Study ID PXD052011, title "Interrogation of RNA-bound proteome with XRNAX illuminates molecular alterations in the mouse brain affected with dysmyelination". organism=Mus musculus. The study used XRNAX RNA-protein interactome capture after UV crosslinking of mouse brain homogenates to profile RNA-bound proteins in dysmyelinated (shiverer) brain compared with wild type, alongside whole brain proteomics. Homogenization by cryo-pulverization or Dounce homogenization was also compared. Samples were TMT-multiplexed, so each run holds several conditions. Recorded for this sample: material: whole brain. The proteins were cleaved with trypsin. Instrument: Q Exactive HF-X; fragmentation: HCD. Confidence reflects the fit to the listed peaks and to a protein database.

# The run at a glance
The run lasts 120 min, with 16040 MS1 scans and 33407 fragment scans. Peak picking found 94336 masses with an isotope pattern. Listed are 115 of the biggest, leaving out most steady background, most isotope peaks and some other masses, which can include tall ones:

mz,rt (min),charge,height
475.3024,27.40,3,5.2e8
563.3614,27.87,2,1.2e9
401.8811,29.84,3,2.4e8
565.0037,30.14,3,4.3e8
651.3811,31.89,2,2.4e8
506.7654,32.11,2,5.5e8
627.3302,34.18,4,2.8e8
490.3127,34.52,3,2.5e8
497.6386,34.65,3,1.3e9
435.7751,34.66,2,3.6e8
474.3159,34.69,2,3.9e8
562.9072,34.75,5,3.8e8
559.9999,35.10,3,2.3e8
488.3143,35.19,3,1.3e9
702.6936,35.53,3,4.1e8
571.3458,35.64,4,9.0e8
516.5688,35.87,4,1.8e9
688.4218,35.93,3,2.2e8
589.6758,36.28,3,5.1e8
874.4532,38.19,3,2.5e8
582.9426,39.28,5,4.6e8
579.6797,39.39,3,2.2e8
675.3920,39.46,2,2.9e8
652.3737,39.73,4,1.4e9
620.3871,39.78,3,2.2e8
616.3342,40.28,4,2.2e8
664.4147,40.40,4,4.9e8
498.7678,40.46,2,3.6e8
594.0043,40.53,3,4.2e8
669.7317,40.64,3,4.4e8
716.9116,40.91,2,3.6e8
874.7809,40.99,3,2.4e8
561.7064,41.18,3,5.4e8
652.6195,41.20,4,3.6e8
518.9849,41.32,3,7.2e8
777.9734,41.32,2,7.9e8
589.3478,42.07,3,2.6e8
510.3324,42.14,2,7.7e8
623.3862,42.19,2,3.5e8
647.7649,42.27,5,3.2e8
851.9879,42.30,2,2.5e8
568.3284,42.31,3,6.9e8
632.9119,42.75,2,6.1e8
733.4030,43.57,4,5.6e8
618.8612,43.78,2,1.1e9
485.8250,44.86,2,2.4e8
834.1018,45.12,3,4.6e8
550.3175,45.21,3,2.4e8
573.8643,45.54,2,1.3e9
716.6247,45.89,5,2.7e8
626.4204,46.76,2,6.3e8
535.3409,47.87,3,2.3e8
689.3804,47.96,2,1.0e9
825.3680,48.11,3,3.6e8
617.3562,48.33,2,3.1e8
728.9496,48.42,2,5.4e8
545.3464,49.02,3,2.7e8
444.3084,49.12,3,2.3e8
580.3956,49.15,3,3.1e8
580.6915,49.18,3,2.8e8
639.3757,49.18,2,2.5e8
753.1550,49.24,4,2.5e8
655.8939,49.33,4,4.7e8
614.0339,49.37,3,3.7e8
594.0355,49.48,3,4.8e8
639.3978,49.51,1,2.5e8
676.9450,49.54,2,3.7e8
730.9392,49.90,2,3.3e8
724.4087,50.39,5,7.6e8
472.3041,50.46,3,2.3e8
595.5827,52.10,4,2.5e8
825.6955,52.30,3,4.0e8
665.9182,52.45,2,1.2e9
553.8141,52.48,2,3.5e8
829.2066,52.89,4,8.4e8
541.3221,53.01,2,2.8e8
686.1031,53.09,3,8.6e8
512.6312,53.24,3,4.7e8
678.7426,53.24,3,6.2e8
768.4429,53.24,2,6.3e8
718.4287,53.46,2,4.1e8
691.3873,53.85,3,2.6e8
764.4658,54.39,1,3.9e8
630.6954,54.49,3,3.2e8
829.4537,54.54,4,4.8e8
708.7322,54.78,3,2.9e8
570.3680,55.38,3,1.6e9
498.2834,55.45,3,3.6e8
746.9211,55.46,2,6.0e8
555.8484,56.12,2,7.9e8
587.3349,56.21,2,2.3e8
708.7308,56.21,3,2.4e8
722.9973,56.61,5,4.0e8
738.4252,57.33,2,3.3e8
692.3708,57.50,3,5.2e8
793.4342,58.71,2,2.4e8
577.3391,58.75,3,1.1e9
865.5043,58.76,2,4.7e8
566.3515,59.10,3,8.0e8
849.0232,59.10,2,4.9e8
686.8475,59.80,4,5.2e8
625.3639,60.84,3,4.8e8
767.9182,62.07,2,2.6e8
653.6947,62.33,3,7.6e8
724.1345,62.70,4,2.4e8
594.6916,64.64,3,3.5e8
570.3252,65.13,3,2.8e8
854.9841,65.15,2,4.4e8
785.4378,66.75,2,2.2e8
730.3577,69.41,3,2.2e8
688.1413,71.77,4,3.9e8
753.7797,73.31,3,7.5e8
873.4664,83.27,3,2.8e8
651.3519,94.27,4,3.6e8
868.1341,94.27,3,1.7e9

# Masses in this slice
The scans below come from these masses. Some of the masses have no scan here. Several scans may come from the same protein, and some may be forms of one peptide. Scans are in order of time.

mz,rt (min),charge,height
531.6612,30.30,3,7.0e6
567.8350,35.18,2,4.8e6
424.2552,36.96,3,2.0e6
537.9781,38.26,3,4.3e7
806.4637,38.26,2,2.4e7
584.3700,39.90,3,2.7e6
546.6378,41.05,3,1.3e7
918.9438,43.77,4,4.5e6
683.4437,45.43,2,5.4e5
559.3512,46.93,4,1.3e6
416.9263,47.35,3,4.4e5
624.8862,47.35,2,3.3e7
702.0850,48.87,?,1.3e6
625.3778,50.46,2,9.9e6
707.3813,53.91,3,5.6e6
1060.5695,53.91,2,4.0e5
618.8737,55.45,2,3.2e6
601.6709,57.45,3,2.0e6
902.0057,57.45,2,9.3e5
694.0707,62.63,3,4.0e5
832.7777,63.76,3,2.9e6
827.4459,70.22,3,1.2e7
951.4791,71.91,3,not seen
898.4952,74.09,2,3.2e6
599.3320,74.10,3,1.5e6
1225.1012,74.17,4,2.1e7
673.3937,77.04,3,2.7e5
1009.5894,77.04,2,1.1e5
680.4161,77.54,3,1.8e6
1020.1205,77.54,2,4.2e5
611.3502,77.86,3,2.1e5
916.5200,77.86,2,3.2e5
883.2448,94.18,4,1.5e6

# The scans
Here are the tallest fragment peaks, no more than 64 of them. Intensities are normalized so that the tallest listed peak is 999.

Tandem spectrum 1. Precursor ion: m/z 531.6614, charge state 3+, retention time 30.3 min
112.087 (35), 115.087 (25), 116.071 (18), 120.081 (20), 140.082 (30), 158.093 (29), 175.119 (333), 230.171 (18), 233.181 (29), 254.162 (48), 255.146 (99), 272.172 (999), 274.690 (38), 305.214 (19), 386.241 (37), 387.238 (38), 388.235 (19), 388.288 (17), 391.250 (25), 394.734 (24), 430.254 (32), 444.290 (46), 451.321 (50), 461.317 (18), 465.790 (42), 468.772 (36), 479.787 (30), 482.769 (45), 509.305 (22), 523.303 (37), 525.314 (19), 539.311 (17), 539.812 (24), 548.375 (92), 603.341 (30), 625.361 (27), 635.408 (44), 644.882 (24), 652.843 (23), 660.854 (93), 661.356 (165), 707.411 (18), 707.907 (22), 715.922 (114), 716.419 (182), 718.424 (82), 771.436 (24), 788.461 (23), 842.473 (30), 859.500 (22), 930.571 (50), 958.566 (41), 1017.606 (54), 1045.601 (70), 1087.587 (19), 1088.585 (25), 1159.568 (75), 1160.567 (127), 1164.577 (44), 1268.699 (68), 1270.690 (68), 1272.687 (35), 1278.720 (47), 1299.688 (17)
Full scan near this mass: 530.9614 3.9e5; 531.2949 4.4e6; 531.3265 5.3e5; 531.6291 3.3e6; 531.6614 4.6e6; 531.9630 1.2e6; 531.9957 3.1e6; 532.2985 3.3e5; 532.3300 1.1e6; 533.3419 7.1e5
Assigned peaks: 112.087 imm. R-NH3; 274.690 y2++; 305.214 whole tag; 394.734 b4++; 430.254 b5++; 451.321 y1; 461.317 b1; 479.787 b6++; 509.305 y7-H2O++; 523.303 b7++; 548.375 y2; 635.408 y3; 771.436 b4-NH3; 788.461 b4; 842.473 b5-NH3; 859.500 b5; 930.571 a6; 958.566 b6; 1017.606 a7; 1045.601 b7
Match: [+304.2071]-RPTEAVSPK[+304.2071]
Confidence: 0.99
From: Serine and arginine-rich splicing factor 11 (Srsf11, E9Q6E5)

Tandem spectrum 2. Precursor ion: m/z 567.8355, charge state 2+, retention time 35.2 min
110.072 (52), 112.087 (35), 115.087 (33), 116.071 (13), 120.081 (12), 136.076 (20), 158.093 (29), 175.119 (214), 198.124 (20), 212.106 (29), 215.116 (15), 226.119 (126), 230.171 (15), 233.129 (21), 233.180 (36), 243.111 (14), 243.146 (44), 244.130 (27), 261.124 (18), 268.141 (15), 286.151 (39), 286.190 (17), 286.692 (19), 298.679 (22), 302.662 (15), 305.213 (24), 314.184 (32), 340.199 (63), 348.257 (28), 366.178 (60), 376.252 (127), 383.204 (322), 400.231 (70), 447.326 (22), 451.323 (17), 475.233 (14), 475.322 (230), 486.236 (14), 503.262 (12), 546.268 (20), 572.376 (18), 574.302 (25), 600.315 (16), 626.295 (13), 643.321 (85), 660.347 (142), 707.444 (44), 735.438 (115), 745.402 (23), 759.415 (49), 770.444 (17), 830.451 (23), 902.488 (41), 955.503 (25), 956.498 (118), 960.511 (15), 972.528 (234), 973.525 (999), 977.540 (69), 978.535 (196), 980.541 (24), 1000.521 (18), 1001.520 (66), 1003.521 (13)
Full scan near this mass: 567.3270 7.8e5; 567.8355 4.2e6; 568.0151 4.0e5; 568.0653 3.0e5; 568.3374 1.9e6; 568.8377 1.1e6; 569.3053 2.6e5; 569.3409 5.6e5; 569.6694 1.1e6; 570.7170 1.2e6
Assigned peaks: 112.087 imm. R-NH3; 136.076 imm. Y; 158.093 y1-NH3; 175.119 y1; 286.151 y2-NH3; 305.213 whole tag; 348.257 a1; 376.252 b1; 383.204 y3-NH3; 400.231 y3; 447.326 a2; 475.322 b2; 486.236 int. PYPQ; 546.268 y4-NH3; 572.376 b3; 643.321 y5-NH3; 660.347 y5; 707.444 a4; 735.438 b4; 759.415 y6
Match: [+304.2071]-AVPYPQR
Confidence: 0.99
From: Beta-casein (CSN2, P02666, Bos taurus), a common contaminant

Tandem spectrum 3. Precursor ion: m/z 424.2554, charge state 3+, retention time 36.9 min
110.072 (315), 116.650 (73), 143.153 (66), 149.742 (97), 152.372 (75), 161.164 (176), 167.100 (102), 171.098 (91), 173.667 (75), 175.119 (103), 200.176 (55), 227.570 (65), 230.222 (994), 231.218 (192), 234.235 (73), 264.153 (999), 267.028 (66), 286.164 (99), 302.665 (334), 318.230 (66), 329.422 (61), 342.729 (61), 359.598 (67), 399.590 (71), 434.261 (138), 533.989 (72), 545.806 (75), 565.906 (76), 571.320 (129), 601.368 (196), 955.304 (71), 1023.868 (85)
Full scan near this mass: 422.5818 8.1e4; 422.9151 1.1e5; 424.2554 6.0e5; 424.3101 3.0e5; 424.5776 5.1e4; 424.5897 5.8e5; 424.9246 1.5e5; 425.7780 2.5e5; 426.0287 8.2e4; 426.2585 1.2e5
Assigned peaks: nothing assigned
Match: unknown

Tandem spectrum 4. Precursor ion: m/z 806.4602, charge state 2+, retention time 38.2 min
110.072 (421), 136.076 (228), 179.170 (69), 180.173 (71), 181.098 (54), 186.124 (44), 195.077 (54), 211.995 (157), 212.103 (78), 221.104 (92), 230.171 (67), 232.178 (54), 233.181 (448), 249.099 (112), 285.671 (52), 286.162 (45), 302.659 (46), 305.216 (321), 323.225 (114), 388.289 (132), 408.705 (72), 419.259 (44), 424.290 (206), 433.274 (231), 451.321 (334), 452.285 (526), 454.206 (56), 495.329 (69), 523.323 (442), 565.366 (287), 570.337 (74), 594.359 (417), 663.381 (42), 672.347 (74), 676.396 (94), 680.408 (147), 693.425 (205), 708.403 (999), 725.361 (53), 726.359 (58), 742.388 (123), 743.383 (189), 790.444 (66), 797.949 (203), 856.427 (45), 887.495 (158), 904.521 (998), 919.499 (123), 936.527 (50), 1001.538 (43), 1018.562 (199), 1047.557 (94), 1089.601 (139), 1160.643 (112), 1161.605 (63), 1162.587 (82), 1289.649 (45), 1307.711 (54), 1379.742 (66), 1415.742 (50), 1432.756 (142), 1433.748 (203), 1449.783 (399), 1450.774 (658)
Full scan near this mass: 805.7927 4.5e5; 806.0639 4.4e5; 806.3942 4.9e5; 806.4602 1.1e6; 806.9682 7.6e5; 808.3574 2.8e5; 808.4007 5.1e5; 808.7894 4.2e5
Assigned peaks: 212.103 int. NP; 305.216 whole tag; 424.290 a1; 451.321 y1; 452.285 b1; 454.206 int. NPNQ; 495.329 a2; 523.323 b2; 565.366 y2; 594.359 b3; 676.396 y3-NH3; 680.408 a4; 693.425 y3; 708.403 b4; 790.444 y4-NH3; 797.949 precursor-NH3++; 887.495 y5-NH3; 904.521 y5; 919.499 b6; 1001.538 y6-NH3; 1018.562 y6; 1047.557 b7; 1089.601 y7; 1160.643 y8; 1161.605 b8
Match: [+304.2071]-FAANPNQNK[+304.2071]
Confidence: 0.99
From: ELAV-like protein 1 (Elavl1, P70372)

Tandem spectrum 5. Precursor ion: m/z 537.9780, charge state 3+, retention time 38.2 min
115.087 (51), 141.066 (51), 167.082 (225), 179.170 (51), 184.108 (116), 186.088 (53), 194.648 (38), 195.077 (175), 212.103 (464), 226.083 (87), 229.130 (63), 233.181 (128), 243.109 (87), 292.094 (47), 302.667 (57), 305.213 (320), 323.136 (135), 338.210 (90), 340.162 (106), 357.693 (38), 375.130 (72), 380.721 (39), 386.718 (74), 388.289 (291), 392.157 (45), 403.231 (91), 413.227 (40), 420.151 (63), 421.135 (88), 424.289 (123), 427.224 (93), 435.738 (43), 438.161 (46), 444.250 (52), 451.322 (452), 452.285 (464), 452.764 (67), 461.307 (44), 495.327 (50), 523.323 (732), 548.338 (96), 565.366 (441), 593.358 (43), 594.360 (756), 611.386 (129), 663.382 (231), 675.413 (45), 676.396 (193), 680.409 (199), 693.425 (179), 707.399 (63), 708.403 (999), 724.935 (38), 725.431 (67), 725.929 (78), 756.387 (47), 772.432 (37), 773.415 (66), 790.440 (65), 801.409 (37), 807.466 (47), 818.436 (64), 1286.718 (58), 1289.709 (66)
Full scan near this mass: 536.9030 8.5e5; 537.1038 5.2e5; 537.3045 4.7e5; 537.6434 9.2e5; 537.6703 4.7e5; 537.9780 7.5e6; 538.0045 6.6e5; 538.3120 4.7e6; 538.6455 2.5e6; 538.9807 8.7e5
The same neutral mass as scan 4, at another charge and at about the same time. The peaks in common include scan 4's b1, b2, b3, b4, y1, y2 and y3.
Assigned peaks: 184.108 int. NP-CO; 186.088 int. AN; 212.103 int. NP; 243.109 int. NQ; 305.213 whole tag; 340.162 int. PNQ; 424.289 a1; 444.250 y5-NH3++; 451.322 y1; 452.285 b1; 452.764 y5++; 495.327 a2; 523.323 b2; 548.338 y2-NH3; 565.366 y2; 594.360 b3; 675.413 y3-H2O; 676.396 y3-NH3; 680.409 a4; 693.425 y3; 708.403 b4; 790.440 y4-NH3; 807.466 y4
Match: [+304.2071]-FAANPNQNK[+304.2071]
Confidence: 0.99
From: ELAV-like protein 1 (Elavl1, P70372)

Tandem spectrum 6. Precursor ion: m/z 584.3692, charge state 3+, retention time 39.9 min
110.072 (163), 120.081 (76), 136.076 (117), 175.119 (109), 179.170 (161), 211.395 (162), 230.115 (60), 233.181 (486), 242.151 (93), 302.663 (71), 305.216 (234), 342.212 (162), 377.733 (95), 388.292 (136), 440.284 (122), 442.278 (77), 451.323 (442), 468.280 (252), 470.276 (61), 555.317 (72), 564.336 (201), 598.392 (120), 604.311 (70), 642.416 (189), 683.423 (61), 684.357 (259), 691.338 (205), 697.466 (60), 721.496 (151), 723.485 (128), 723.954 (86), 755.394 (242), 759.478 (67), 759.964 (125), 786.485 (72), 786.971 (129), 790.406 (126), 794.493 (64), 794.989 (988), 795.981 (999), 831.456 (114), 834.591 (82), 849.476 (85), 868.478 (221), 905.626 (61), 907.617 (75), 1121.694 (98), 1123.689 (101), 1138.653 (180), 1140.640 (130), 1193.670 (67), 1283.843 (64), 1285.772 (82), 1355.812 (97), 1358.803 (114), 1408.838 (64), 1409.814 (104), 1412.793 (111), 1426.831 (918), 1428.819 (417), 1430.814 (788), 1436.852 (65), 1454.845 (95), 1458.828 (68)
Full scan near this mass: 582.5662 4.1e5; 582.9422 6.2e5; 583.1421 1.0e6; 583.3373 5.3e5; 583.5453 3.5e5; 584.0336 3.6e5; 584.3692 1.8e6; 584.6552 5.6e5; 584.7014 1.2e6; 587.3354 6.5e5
Assigned peaks: 136.076 imm. Y; 305.216 whole tag; 440.284 a1; 451.323 y1; 468.280 b1; 555.317 b2; 642.416 y6++; 684.357 b3; 755.394 b4; 868.478 b5
Match: [+304.2071]-YSEALK[+304.2071]K[+304.2071]
Confidence: 0.99
From: Helicase POLQ-like (Helq, Q2VPA6)

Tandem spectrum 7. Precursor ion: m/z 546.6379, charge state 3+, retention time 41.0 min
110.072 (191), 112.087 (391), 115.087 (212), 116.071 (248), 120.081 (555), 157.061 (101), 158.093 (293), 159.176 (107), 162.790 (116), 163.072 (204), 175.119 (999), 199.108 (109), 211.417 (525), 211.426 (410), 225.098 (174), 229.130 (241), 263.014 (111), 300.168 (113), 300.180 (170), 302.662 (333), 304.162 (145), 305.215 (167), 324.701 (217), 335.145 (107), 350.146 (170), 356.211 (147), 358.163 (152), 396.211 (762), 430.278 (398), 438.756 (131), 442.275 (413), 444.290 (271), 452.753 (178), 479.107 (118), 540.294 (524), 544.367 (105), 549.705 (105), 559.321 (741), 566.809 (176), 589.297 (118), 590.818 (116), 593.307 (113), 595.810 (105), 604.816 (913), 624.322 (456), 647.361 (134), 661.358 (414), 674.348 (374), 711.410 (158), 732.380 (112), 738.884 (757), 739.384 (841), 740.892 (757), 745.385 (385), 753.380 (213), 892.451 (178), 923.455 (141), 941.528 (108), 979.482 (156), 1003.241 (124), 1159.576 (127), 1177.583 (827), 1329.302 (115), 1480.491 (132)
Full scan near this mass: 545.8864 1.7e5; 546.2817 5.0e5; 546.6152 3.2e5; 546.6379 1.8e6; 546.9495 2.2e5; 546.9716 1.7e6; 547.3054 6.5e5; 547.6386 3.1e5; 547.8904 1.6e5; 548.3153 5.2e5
Assigned peaks: 112.087 imm. R-NH3; 120.081 imm. F; 158.093 y1-NH3; 175.119 y1; 199.108 int. PT; 229.130 y2-NH3; 300.168 y3-NH3; 305.215 whole tag; 358.163 int. DEL; 430.278 y4; 540.294 b7++; 559.321 y5; 589.297 y11++; 595.810 b8-H2O++; 604.816 b8++; 661.358 b9++; 674.348 y6; 745.385 y7; 892.451 y8; 979.482 y9; 1159.576 y11-H2O; 1177.583 y11
Match: [+304.2071]-RPTSFADELAAR
Confidence: 0.99
From: WASH complex subunit 2 (Washc2, Q6PGL7)

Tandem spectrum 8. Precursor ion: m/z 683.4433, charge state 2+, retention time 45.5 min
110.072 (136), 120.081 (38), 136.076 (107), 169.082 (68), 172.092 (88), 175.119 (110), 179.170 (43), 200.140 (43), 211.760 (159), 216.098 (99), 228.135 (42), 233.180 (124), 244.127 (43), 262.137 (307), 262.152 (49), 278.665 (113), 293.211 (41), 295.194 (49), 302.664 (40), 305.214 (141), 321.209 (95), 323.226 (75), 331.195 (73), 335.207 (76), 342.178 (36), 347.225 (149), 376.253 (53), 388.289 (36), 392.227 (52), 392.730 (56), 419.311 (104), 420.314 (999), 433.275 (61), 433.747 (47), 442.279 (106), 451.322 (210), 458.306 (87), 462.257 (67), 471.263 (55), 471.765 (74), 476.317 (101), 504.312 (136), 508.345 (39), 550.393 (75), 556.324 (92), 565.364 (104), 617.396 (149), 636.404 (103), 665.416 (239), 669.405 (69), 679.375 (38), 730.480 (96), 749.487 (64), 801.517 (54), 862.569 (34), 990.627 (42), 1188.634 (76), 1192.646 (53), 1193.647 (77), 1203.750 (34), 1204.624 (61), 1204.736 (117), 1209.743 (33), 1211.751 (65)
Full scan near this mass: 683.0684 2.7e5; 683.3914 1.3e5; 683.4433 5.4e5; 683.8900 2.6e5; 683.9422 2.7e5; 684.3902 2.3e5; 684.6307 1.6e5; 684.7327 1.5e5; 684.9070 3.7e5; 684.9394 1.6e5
Assigned peaks: 305.214 whole tag; 433.275 b1; 451.322 y1; 476.317 a2; 504.312 b2; 508.345 y2; 565.364 y3; 617.396 b3; 636.404 y4; 730.480 b4; 749.487 y5; 801.517 b5; 862.569 y6
Match: [+304.2071]-QALLAGGK[+304.2071]
Confidence: 0.99
From: G0/G1 switch protein 2 (G0s2, Q61585)

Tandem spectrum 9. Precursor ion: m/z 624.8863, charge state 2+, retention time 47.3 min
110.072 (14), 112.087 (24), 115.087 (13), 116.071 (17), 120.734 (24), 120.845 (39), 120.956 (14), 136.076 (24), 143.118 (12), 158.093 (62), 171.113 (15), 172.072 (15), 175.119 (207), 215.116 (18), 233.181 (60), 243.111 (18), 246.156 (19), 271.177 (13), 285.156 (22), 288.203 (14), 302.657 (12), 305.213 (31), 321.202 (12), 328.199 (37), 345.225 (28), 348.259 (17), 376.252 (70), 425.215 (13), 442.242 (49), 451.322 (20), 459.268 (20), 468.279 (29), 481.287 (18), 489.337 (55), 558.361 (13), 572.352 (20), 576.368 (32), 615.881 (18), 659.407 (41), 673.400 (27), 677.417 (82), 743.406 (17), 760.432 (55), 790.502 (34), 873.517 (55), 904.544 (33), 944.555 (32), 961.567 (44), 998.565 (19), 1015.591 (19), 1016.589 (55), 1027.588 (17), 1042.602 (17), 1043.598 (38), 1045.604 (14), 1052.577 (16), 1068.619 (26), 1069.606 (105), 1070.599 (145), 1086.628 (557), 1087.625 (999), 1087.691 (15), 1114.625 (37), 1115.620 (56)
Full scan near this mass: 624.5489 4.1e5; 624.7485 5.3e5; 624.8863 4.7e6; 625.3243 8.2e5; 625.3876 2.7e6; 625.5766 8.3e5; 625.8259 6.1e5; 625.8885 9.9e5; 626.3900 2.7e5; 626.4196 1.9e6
Assigned peaks: 112.087 imm. R-NH3; 158.093 y1-NH3; 175.119 y1; 271.177 y2-NH3; 285.156 int. LNG; 288.203 y2; 305.213 whole tag; 328.199 y3-NH3; 345.225 y3; 348.259 a1; 376.252 b1; 442.242 y4-NH3; 459.268 y4; 489.337 b2; 558.361 b3-H2O; 572.352 y5; 576.368 b3; 615.881 precursor-H2O++; 659.407 b4-H2O; 673.400 y6; 677.417 b4; 743.406 y7-NH3; 760.432 y7; 790.502 b5; 873.517 y8; 904.544 b6; 961.567 b7
Match: [+304.2071]-AISTLNGLR
Confidence: 0.99
From: ELAV-like protein 1 (Elavl1, P70372)

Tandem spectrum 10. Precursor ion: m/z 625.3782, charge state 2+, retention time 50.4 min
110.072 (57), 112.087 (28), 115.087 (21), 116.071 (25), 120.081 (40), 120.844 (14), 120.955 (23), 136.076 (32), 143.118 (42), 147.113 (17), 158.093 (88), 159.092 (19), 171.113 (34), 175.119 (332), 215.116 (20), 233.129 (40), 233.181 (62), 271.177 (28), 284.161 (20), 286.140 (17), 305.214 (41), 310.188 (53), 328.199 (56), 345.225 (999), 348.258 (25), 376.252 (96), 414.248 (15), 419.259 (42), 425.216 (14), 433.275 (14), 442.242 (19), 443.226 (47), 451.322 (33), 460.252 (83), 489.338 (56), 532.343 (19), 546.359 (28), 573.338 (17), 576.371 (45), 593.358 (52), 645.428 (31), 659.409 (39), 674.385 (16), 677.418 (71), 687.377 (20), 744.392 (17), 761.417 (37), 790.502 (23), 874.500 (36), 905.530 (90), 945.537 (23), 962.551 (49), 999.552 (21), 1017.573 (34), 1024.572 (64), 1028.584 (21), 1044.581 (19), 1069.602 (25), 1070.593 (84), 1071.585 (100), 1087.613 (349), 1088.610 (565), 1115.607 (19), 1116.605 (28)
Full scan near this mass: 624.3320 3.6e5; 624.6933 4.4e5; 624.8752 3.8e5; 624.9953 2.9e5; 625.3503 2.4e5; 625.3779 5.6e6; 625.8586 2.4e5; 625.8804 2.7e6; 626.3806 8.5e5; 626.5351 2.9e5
Relative to scan 9, this peptide measures about 0.98 Da heavier. The peaks in common include that scan's b1, b2, b3, b4, b5, y1 and y3. Shifted by that mass: that scan's b6 to 905.530, b7 to 962.551, y4 to 460.252, y5 to 573.338, y6 to 674.385.
Assigned peaks: 112.087 imm. R-NH3; 143.118 int. GL-CO; 158.093 y1-NH3; 171.113 int. GL; 175.119 y1; 271.177 y2-NH3; 286.140 int. LN[+0.9840]G; 305.214 whole tag; 328.199 y3-NH3; 345.225 y3; 348.258 a1; 376.252 b1; 442.242 y4-H2O; 443.226 y4-NH3; 460.252 y4; 489.338 b2; 573.338 y5; 576.371 b3; 659.409 b4-H2O; 674.385 y6; 677.418 b4; 744.392 y7-NH3; 761.417 y7; 790.502 b5; 874.500 y8; 905.530 b6; 962.551 b7
Match: [+304.2071]-AISTLN[+0.9840]GLR
Confidence: 0.99
From: ELAV-like protein 1 (Elavl1, P70372)

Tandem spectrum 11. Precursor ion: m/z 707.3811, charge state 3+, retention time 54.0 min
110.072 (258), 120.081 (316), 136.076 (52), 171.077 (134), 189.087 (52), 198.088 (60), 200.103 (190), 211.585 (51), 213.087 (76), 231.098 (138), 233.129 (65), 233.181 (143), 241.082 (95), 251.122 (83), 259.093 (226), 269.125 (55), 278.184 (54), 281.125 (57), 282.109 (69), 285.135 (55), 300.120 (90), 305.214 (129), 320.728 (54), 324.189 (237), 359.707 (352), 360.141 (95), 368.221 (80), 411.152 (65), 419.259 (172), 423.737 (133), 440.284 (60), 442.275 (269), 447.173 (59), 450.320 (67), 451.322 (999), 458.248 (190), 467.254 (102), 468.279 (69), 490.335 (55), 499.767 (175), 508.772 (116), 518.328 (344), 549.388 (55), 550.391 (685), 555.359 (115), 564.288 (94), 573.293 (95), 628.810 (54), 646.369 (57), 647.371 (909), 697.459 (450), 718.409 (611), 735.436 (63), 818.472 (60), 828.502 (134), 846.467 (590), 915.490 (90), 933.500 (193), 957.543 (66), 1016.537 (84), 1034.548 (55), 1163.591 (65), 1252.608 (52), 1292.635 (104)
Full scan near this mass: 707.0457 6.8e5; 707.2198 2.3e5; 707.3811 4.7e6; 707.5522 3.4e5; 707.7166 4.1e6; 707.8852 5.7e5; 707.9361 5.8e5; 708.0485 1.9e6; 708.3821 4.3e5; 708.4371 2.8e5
Assigned peaks: 120.081 imm. F; 171.077 int. ST-H2O; 189.087 int. ST; 200.103 int. AQ; 213.087 int. TE-H2O; 231.098 int. TE; 241.082 int. EE-H2O; 259.093 int. EE; 305.214 whole tag; 360.141 int. TEE; 419.259 b1; 447.173 int. STEE; 451.322 y1; 490.335 a2; 518.328 b2; 550.391 y2; 647.371 b3; 697.459 y3; 718.409 b4; 818.472 a5; 828.502 y4; 846.467 b5; 915.490 b6-H2O; 933.500 b6; 957.543 y5; 1016.537 b7-H2O; 1034.548 b7; 1163.591 b8; 1292.635 b9
Match: [+304.2071]-NVEAQSTEEMFVK[+304.2071]
Confidence: 0.99
From: Leukocyte surface antigen CD47 (Cd47, Q61735)

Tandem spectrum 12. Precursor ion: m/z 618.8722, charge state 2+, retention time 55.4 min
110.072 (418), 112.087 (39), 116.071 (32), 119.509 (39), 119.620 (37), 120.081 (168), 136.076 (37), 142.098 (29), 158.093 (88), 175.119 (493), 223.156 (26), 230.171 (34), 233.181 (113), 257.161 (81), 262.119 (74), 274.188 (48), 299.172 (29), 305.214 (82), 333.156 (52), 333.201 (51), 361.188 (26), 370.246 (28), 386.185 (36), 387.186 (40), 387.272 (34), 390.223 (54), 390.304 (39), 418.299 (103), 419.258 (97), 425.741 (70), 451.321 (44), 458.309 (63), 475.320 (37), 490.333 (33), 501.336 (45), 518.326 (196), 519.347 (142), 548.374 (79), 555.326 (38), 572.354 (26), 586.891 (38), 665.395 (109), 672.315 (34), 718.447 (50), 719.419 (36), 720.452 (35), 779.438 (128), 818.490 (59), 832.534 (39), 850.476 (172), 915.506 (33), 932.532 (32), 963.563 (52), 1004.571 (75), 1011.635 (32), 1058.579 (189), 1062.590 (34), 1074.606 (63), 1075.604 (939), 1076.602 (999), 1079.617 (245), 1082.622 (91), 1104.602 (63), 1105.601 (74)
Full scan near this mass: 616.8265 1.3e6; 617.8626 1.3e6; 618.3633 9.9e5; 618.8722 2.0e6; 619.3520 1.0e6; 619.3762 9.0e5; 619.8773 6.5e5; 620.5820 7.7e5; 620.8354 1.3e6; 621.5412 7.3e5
Assigned peaks: 112.087 imm. R-NH3; 120.081 imm. F; 158.093 y1-NH3; 175.119 y1; 257.161 y2-NH3; 274.188 y2; 299.172 int. NAL; 305.214 whole tag; 333.156 int. FNA; 361.188 int. VFN; 370.246 y3-NH3; 387.272 y3; 419.258 b1; 458.309 y4; 490.333 a2; 518.326 b2; 555.326 y5-NH3; 572.354 y5; 665.395 b3; 719.419 y6; 779.438 b4; 818.490 y7; 850.476 b5; 963.563 b6
Match: [+304.2071]-NVFNALVR
Confidence: 0.99
From: Mitochondrial 2-oxoglutarate/malate carrier protein (Slc25a11, Q9CR62)

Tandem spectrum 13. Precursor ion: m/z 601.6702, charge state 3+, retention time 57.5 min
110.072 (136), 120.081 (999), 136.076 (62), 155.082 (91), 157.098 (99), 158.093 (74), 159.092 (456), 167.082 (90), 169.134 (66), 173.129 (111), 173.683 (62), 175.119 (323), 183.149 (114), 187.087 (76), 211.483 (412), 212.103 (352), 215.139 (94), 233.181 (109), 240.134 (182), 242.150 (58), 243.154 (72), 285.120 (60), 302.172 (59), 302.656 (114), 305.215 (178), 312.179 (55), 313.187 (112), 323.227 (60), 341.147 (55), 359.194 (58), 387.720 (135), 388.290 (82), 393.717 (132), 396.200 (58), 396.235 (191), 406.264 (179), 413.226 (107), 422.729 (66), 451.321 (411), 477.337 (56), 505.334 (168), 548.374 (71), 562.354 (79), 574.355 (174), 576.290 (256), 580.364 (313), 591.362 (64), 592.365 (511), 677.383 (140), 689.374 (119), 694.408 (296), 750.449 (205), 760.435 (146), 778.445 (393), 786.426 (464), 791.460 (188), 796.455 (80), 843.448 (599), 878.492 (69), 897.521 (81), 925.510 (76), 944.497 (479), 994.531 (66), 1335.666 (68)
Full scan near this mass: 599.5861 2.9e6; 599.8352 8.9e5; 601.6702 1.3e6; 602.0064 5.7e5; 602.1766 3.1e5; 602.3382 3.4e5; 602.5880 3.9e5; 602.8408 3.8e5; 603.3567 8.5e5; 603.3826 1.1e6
Assigned peaks: 120.081 imm. F; 159.092 imm. W; 212.103 int. PN; 305.215 whole tag; 341.147 int. PNE; 387.720 y4-NH3++; 396.235 y4++; 406.264 b1; 451.321 y1; 477.337 a2; 505.334 b2; 562.354 y2-H2O; 574.355 b3-H2O; 580.364 y2; 592.365 b3; 677.383 y3-NH3; 694.408 y3; 750.449 a4; 760.435 b4-H2O; 778.445 b4; 791.460 y4; 878.492 y5; 897.521 a5; 925.510 b5; 994.531 b6-H2O; 1335.666 b9-NH3
Match: [+304.2071]-TVSWFSPNEK[+304.2071]
Confidence: 0.99
From: Leukocyte surface antigen CD47 (Cd47, Q61735)

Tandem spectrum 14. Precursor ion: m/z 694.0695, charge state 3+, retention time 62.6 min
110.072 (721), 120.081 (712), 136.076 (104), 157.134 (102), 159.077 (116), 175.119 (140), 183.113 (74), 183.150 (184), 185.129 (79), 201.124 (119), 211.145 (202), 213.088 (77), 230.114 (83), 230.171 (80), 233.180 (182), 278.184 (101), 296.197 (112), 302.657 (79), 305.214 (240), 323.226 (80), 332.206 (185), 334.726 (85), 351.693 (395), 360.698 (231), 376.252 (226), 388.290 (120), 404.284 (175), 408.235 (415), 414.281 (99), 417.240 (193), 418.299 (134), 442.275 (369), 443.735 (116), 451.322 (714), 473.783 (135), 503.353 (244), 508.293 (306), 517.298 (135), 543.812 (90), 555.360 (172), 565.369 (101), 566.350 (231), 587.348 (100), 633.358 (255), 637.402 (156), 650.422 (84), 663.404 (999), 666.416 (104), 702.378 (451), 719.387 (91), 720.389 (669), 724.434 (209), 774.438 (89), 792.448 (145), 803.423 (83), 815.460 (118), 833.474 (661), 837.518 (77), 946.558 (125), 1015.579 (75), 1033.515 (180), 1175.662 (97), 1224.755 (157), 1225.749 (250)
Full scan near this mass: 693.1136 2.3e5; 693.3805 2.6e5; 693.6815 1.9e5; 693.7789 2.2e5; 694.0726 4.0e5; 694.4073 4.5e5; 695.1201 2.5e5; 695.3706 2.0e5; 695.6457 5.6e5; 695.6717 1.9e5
Assigned peaks: 230.114 int. SAA; 305.214 whole tag; 332.206 y3++; 451.322 y1; 566.350 y2; 633.358 b3; 663.404 y3; 702.378 b4-H2O; 720.389 b4; 774.438 y4-H2O; 792.448 y4; 815.460 b5-H2O; 833.474 b5; 946.558 b6; 1015.579 b7-H2O; 1175.662 b9
Match: [+304.2071]-EAQSLISAAIEPDK[+304.2071]
Confidence: 0.99
From: Serine and arginine-rich splicing factor 11 (Srsf11, E9Q6E5)

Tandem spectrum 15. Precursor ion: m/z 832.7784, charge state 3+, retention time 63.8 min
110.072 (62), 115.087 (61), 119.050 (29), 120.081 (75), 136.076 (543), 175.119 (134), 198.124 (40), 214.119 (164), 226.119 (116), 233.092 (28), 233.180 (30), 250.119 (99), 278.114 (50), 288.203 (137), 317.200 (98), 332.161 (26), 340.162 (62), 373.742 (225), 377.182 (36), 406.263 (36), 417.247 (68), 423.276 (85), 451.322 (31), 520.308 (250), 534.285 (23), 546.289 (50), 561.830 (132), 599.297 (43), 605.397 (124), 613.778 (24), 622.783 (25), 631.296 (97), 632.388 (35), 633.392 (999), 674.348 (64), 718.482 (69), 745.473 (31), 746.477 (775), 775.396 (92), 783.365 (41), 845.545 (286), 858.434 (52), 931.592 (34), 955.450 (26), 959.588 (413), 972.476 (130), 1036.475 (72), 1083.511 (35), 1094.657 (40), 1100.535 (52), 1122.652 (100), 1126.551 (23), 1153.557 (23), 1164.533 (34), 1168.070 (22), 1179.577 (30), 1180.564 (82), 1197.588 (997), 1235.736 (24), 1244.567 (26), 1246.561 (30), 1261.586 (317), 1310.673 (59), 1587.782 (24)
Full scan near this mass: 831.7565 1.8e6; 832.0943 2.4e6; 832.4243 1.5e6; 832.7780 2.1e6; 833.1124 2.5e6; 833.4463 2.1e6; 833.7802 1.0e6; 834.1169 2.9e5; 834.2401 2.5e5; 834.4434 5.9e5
Assigned peaks: 136.076 imm. Y; 175.119 y1; 198.124 int. PQ-CO; 214.119 int. VN; 226.119 int. PQ; 250.119 int. NY-CO; 278.114 int. NY; 288.203 y2; 340.162 int. PQN; 377.182 int. VNY; 406.263 b1; 417.247 y3; 520.308 b2; 546.289 y4; 599.297 y10-CH4SO++; 605.397 a3; 622.783 y10-NH3++; 631.296 y10++; 633.392 b3; 674.348 y5; 718.482 a4; 746.477 b4; 775.396 y6; 845.545 b5; 858.434 y7-CH4SO; 931.592 a6; 959.588 b6; 972.476 y8-CH4SO; 1036.475 y8; 1094.657 a7; 1100.535 y9-CH4SO; 1122.652 b7; 1164.533 y9; 1197.588 y10-CH4SO; 1235.736 b8; 1244.567 y10-NH3; 1261.586 y10; 1310.673 y11-CH4SO; 1587.782 y13-CH4SO
Match: [+304.2071]-TNLIVNYLPQNM[+15.9949]TQEELR
Confidence: 0.99
From: ELAV-like protein 1 (Elavl1, P70372)

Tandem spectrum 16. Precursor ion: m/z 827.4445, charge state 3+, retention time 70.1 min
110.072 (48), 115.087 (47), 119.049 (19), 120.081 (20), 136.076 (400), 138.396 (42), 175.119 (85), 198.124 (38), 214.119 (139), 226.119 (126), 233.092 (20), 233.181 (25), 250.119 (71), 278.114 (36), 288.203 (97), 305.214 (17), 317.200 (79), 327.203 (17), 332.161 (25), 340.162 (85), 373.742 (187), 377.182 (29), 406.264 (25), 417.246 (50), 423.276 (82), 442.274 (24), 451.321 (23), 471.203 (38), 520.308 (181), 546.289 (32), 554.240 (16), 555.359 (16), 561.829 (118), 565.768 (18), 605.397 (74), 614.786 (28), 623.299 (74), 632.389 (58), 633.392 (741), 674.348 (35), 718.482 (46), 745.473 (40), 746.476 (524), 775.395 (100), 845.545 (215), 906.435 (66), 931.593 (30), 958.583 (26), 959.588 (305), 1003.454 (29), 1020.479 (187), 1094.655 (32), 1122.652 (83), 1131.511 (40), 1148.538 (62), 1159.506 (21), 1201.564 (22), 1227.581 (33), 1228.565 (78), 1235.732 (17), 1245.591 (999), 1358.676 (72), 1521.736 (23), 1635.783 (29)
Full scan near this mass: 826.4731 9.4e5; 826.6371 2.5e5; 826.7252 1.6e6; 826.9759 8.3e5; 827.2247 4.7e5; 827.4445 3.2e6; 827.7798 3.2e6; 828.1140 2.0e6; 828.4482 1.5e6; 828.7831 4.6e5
Compared with scan 15, the neutral mass is about 16.00 Da lighter. Shared peaks include scan 15's b7, b8, y1, y2, y3, y4, y5 and y6. Moved by the same mass, divided by the ion's charge: scan 15's y8 to 1020.479, y9 to 1148.538, y10 to 1245.591, y10++ to 623.299.
Assigned peaks: 136.076 imm. Y; 175.119 y1; 198.124 int. PQ-CO; 214.119 int. VN; 226.119 int. PQ; 250.119 int. NY-CO; 278.114 int. NY; 288.203 y2; 305.214 whole tag; 327.203 int. IVN; 340.162 int. PQN; 377.182 int. VNY; 406.264 b1; 417.246 y3; 471.203 int. PQNM; 520.308 b2; 546.289 y4; 565.768 y9-H2O++; 605.397 a3; 614.786 y10-NH3++; 623.299 y10++; 633.392 b3; 674.348 y5; 718.482 a4; 746.476 b4; 775.395 y6; 845.545 b5; 906.435 y7; 931.593 a6; 959.588 b6; 1003.454 y8-NH3; 1020.479 y8; 1094.655 a7; 1122.652 b7; 1131.511 y9-NH3; 1148.538 y9; 1227.581 y10-H2O; 1228.565 y10-NH3; 1235.732 b8; 1245.591 y10; 1358.676 y11; 1521.736 y12; 1635.783 y13
Match: [+304.2071]-TNLIVNYLPQNMTQEELR
Confidence: 0.99
From: ELAV-like protein 1 (Elavl1, P70372)

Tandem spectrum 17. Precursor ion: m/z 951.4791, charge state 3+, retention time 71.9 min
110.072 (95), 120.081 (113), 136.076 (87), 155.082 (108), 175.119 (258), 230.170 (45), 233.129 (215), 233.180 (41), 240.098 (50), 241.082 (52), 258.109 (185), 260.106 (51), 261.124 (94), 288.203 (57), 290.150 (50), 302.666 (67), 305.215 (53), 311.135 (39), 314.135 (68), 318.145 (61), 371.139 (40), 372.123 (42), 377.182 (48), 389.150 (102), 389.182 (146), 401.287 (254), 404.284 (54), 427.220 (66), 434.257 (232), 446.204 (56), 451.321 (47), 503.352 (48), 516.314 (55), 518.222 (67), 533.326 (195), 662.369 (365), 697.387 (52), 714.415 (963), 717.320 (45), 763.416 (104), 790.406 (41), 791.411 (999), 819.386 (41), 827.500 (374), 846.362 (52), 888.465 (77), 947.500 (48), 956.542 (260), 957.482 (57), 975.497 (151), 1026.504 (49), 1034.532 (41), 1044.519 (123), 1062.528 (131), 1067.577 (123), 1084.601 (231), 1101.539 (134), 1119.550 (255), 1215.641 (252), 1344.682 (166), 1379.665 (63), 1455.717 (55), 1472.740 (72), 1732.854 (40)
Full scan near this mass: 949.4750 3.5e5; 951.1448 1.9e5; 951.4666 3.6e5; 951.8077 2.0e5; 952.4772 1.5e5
Assigned peaks: 136.076 imm. Y; 155.082 int. GP; 175.119 y1; 233.129 int. PY-CO; 240.098 int. QE-H2O; 258.109 int. QE; 260.106 int. MQ; 261.124 int. PY; 288.203 y2; 305.215 whole tag; 314.135 int. EPS; 318.145 int. GPY; 371.139 int. QEM-H2O; 389.150 int. QEM; 389.182 int. PYQ; 401.287 y3; 427.220 int. LPTD; 434.257 b1; 446.204 int. GPYQ; 516.314 y4; 518.222 int. PYQE; 533.326 b2; 662.369 b3; 697.387 y6-NH3; 714.415 y6; 763.416 a4; 791.411 b4; 827.500 y7; 888.465 b5; 947.500 a6; 956.542 y8; 957.482 b6-H2O; 975.497 b6; 1034.532 a7; 1044.519 b7-H2O; 1062.528 b7; 1067.577 y9-NH3; 1084.601 y9; 1101.539 b8-H2O; 1119.550 b8; 1215.641 y10; 1344.682 y11; 1379.665 b10; 1455.717 y12-NH3; 1472.740 y12; 1732.854 y14
Match: [+304.2071]-EVEEPSSGPYQEMQELPTDLLR isolated at M+1
Confidence: 0.99
From: Retrotransposon-like protein 1 (Rtl1, Q7M732)

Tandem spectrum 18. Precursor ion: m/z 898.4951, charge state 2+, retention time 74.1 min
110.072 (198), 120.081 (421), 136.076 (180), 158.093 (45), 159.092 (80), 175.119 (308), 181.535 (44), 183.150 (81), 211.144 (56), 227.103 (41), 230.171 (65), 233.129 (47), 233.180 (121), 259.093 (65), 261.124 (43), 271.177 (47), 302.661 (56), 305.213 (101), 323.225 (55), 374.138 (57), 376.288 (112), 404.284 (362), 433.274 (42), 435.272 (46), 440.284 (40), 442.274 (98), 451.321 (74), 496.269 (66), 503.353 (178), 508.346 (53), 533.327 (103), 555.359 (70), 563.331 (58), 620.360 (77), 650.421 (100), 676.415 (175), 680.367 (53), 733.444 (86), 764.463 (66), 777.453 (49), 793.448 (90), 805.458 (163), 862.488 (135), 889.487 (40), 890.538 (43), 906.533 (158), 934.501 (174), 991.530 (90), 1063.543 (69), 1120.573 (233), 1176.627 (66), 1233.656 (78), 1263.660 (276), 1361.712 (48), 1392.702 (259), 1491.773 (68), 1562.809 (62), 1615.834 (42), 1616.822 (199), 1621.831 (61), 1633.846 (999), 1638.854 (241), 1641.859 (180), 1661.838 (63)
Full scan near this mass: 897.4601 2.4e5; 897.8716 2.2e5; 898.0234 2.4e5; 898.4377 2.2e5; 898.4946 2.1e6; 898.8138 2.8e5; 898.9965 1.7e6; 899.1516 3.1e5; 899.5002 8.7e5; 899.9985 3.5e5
Assigned peaks: 120.081 imm. F; 158.093 y1-NH3; 175.119 y1; 259.093 int. EE; 271.177 y2-NH3; 305.213 whole tag; 376.288 a1; 404.284 b1; 435.272 y3; 533.327 b2; 563.331 y4; 620.360 b3; 676.415 y5; 733.444 b4; 805.458 y6; 862.488 b5; 889.487 precursor-H2O++; 934.501 y7; 991.530 b6; 1063.543 y8; 1120.573 b7; 1176.627 y9; 1233.656 b8; 1263.660 y10; 1361.712 b9; 1392.702 y11
Match: [+304.2071]-VESLEEEIQFLR
Confidence: 0.99
From: Glial fibrillary acidic protein (Gfap, P03995)

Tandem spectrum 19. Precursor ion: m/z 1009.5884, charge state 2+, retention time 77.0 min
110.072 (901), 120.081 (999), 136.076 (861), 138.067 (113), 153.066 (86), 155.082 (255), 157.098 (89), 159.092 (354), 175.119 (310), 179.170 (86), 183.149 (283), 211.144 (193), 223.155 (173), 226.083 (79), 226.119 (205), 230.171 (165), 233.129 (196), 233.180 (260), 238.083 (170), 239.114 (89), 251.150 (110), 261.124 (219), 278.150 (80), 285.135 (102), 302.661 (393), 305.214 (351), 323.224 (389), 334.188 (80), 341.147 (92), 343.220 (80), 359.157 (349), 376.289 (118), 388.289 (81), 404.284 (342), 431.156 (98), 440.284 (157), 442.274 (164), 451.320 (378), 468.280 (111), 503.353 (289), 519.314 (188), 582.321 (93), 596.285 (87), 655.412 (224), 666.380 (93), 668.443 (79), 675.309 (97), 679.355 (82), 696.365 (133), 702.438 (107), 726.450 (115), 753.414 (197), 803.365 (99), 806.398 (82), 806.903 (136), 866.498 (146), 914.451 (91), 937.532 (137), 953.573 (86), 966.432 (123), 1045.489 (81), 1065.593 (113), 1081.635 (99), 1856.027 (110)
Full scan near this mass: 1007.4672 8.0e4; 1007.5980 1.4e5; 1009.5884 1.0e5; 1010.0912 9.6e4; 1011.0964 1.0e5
Assigned peaks: 120.081 imm. F; 305.214 whole tag; 376.289 a1; 404.284 b1; 451.320 y1; 519.314 b2; 655.412 y3; 666.380 b3; 726.450 y4; 753.414 b4; 866.498 b5; 937.532 b6; 953.573 y6; 1065.593 b8; 1081.635 y8
Match: [+304.2071]-VDFSLAGALNAGFK[+304.2071]
Confidence: 0.99
From: Glial fibrillary acidic protein (Gfap, P03995)

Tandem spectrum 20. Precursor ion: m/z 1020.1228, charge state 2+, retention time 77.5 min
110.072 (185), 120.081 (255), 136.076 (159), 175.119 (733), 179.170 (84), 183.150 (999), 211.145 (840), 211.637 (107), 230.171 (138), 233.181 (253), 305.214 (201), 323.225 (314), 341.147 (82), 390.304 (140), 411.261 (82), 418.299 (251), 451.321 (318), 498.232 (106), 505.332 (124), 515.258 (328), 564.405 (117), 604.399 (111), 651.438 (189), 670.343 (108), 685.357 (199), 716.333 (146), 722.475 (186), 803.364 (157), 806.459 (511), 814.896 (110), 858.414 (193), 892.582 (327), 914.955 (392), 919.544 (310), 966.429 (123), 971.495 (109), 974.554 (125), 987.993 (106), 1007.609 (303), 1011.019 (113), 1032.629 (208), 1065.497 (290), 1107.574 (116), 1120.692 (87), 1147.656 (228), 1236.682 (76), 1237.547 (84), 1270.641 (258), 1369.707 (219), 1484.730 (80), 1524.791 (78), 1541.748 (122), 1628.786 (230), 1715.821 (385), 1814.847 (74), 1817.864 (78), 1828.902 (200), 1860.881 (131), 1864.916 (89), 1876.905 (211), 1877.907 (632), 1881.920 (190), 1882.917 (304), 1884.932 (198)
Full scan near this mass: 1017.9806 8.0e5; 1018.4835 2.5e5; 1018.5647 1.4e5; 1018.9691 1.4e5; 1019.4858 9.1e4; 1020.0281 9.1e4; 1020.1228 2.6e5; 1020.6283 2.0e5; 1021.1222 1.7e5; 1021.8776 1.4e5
Assigned peaks: 305.214 whole tag; 390.304 a1; 418.299 b1; 451.321 y1; 505.332 b2; 564.405 y2; 604.399 b3; 651.438 y3; 722.475 y4; 806.459 b5; 892.582 y6; 919.544 b6; 1007.609 y7; 1032.629 b7; 1120.692 y8; 1147.656 b8
Match: [+304.2071]-ISVSDLIN[+0.9840]GIASLK[+304.2071]
Confidence: 0.99
From: Leukocyte surface antigen CD47 (Cd47, Q61735)

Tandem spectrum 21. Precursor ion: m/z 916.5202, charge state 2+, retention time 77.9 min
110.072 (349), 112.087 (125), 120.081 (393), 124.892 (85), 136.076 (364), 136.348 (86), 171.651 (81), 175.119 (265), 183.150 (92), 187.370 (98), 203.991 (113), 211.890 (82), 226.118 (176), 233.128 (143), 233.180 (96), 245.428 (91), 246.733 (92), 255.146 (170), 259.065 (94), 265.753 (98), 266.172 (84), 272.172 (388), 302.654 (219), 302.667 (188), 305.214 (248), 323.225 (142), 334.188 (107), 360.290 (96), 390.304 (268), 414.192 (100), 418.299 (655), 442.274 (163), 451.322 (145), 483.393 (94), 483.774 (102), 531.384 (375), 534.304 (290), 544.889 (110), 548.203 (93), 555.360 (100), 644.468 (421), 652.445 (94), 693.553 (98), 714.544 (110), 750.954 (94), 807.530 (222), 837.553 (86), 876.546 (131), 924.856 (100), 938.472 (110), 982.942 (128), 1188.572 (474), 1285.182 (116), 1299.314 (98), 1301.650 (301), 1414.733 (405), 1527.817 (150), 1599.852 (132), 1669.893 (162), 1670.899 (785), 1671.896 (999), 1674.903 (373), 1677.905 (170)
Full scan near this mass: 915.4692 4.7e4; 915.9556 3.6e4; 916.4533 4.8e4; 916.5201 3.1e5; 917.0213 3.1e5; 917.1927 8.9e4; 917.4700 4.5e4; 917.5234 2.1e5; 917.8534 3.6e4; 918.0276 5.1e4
Assigned peaks: 112.087 imm. R-NH3; 120.081 imm. F; 136.076 imm. Y; 175.119 y1; 255.146 y2-NH3; 272.172 y2; 305.214 whole tag; 390.304 a1; 418.299 b1; 531.384 b2; 534.304 y4; 644.468 b3; 807.530 b4; 876.546 b5-H2O; 938.472 y8; 1188.572 y10; 1301.650 y11; 1414.733 y12
Match: [+304.2071]-LLIYSFAGEYVPR
Confidence: 0.99
From: Tyrosine-protein phosphatase non-receptor type substrate 1 (Sirpa, P97797)

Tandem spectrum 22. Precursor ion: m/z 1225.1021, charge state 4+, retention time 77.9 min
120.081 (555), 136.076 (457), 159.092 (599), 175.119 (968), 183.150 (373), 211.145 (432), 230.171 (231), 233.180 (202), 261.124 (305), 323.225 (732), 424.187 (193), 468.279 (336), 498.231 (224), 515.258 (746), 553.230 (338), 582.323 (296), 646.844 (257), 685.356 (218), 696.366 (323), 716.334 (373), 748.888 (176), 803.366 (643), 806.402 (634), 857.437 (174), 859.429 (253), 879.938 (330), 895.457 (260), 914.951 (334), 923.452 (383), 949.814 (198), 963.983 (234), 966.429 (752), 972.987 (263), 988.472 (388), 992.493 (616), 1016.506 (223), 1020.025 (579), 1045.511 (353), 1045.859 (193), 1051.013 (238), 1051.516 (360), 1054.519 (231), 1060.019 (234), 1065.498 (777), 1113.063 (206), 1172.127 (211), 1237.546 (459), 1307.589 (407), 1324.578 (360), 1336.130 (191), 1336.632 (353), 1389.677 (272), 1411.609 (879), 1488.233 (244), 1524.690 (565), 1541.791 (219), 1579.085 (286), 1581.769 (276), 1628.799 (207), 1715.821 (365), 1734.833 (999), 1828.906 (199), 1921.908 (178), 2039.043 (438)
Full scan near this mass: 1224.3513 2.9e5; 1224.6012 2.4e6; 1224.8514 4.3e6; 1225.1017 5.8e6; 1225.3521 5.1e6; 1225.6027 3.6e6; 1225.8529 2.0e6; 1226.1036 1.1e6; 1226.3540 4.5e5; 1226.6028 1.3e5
Assigned peaks: nothing assigned
Match: unknown

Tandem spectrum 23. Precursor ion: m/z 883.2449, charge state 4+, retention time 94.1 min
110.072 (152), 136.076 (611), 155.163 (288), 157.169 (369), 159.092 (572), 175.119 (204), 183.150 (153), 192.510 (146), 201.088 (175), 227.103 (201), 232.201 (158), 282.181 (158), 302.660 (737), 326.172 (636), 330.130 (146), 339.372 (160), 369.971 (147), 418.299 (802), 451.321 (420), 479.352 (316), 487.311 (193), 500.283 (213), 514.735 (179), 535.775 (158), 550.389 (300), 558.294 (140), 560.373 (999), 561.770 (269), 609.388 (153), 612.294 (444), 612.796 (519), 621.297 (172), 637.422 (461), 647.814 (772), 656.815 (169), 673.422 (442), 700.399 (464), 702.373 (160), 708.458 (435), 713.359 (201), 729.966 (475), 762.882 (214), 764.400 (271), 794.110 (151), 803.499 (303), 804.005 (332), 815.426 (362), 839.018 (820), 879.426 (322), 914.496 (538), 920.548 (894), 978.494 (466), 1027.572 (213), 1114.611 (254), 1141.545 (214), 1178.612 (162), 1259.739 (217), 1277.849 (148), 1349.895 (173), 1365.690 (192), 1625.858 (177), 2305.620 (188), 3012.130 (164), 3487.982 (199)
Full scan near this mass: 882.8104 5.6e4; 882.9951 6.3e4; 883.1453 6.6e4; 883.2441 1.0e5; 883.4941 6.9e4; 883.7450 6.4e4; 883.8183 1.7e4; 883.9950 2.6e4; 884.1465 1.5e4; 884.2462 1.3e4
Assigned peaks: 136.076 imm. Y; 159.092 imm. W; 175.119 y1; 326.172 int. PLD; 418.299 b1; 500.283 y4-CH4SO; 558.294 int. PELFA; 560.373 b5++; 673.422 b7++; 700.399 y6-CH4SO; 729.966 b8++; 764.400 y6; 803.499 b9++; 804.005 b9++ isotope; 815.426 y7-CH4SO; 839.018 b10++; 879.426 y7; 914.496 y8-CH4SO; 920.548 b11++; 978.494 y8; 1114.611 y10-CH4SO; 1178.612 y10; 1625.858 y14-CH4SO
Match: [+304.2071]-IPTAK[+304.2071]PELFAYPLDWSIVDSILM[+15.9949]ER isolated at M+1
Confidence: 0.99
From: RNA-binding protein 25 (Rbm25, B2RY56)

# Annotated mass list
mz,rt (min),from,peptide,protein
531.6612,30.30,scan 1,[+304.2071]-RPTEAVSPK[+304.2071],Srsf11
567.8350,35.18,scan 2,[+304.2071]-AVPYPQR,"CSN2 of Bos taurus, a contaminant"
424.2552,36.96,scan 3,not assigned,-
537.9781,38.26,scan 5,[+304.2071]-FAANPNQNK[+304.2071],Elavl1
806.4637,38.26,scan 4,[+304.2071]-FAANPNQNK[+304.2071],Elavl1
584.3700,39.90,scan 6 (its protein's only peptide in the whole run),[+304.2071]-YSEALK[+304.2071]K[+304.2071],Helq (rests on one peptide)
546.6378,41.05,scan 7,[+304.2071]-RPTSFADELAAR,Washc2
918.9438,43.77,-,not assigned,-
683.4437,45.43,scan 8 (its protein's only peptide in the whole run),[+304.2071]-QALLAGGK[+304.2071],G0s2 (rests on one peptide)
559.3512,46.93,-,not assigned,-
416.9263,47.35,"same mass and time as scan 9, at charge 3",[+304.2071]-AISTLNGLR,Elavl1
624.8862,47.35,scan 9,[+304.2071]-AISTLNGLR,Elavl1
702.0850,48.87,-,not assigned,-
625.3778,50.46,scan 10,[+304.2071]-AISTLN[+0.9840]GLR,Elavl1
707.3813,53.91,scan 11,[+304.2071]-NVEAQSTEEMFVK[+304.2071],Cd47
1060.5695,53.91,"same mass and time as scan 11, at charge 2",[+304.2071]-NVEAQSTEEMFVK[+304.2071],Cd47
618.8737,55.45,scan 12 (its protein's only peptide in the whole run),[+304.2071]-NVFNALVR,Slc25a11 (rests on one peptide)
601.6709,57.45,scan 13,[+304.2071]-TVSWFSPNEK[+304.2071],Cd47
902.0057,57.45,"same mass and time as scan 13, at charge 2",[+304.2071]-TVSWFSPNEK[+304.2071],Cd47
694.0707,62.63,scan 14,[+304.2071]-EAQSLISAAIEPDK[+304.2071],Srsf11
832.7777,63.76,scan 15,[+304.2071]-TNLIVNYLPQNM[+15.9949]TQEELR,Elavl1
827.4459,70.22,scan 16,[+304.2071]-TNLIVNYLPQNMTQEELR,Elavl1
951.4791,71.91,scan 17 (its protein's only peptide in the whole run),[+304.2071]-EVEEPSSGPYQEMQELPTDLLR isolated at M+1,Rtl1 (rests on one peptide)
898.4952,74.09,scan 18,[+304.2071]-VESLEEEIQFLR,Gfap
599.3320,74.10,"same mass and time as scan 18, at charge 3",[+304.2071]-VESLEEEIQFLR,Gfap
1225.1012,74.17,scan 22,not assigned,-
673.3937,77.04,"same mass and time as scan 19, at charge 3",[+304.2071]-VDFSLAGALNAGFK[+304.2071],Gfap
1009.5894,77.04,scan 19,[+304.2071]-VDFSLAGALNAGFK[+304.2071],Gfap
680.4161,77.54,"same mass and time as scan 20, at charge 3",[+304.2071]-ISVSDLIN[+0.9840]GIASLK[+304.2071],Cd47
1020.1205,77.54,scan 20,[+304.2071]-ISVSDLIN[+0.9840]GIASLK[+304.2071],Cd47
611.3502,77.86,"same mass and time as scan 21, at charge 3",[+304.2071]-LLIYSFAGEYVPR,Sirpa
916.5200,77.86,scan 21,[+304.2071]-LLIYSFAGEYVPR,Sirpa
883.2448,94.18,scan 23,[+304.2071]-IPTAK[+304.2071]PELFAYPLDWSIVDSILM[+15.9949]ER isolated at M+1,Rbm25

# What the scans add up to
- Scans 1 and 14: 2 peptides of Serine and arginine-rich splicing factor 11 (Srsf11, E9Q6E5). These scans cover residues 256-269 and 471-479 of its 511 residues.
- Scans 4, 5, 9, 10, 15 and 16: 3 peptides of ELAV-like protein 1 (Elavl1, P70372). These scans cover residues 20-37, 77-85 and 183-191 of its 326 residues.
- Scans 11, 13 and 20: 3 peptides of Leukocyte surface antigen CD47 (Cd47, Q61735). These scans cover residues 45-57, 86-99 and 131-140 of its 303 residues.
- Scans 18 and 19: 2 peptides of Glial fibrillary acidic protein (Gfap, P03995). These scans cover residues 47-60 and 187-198 of its 430 residues.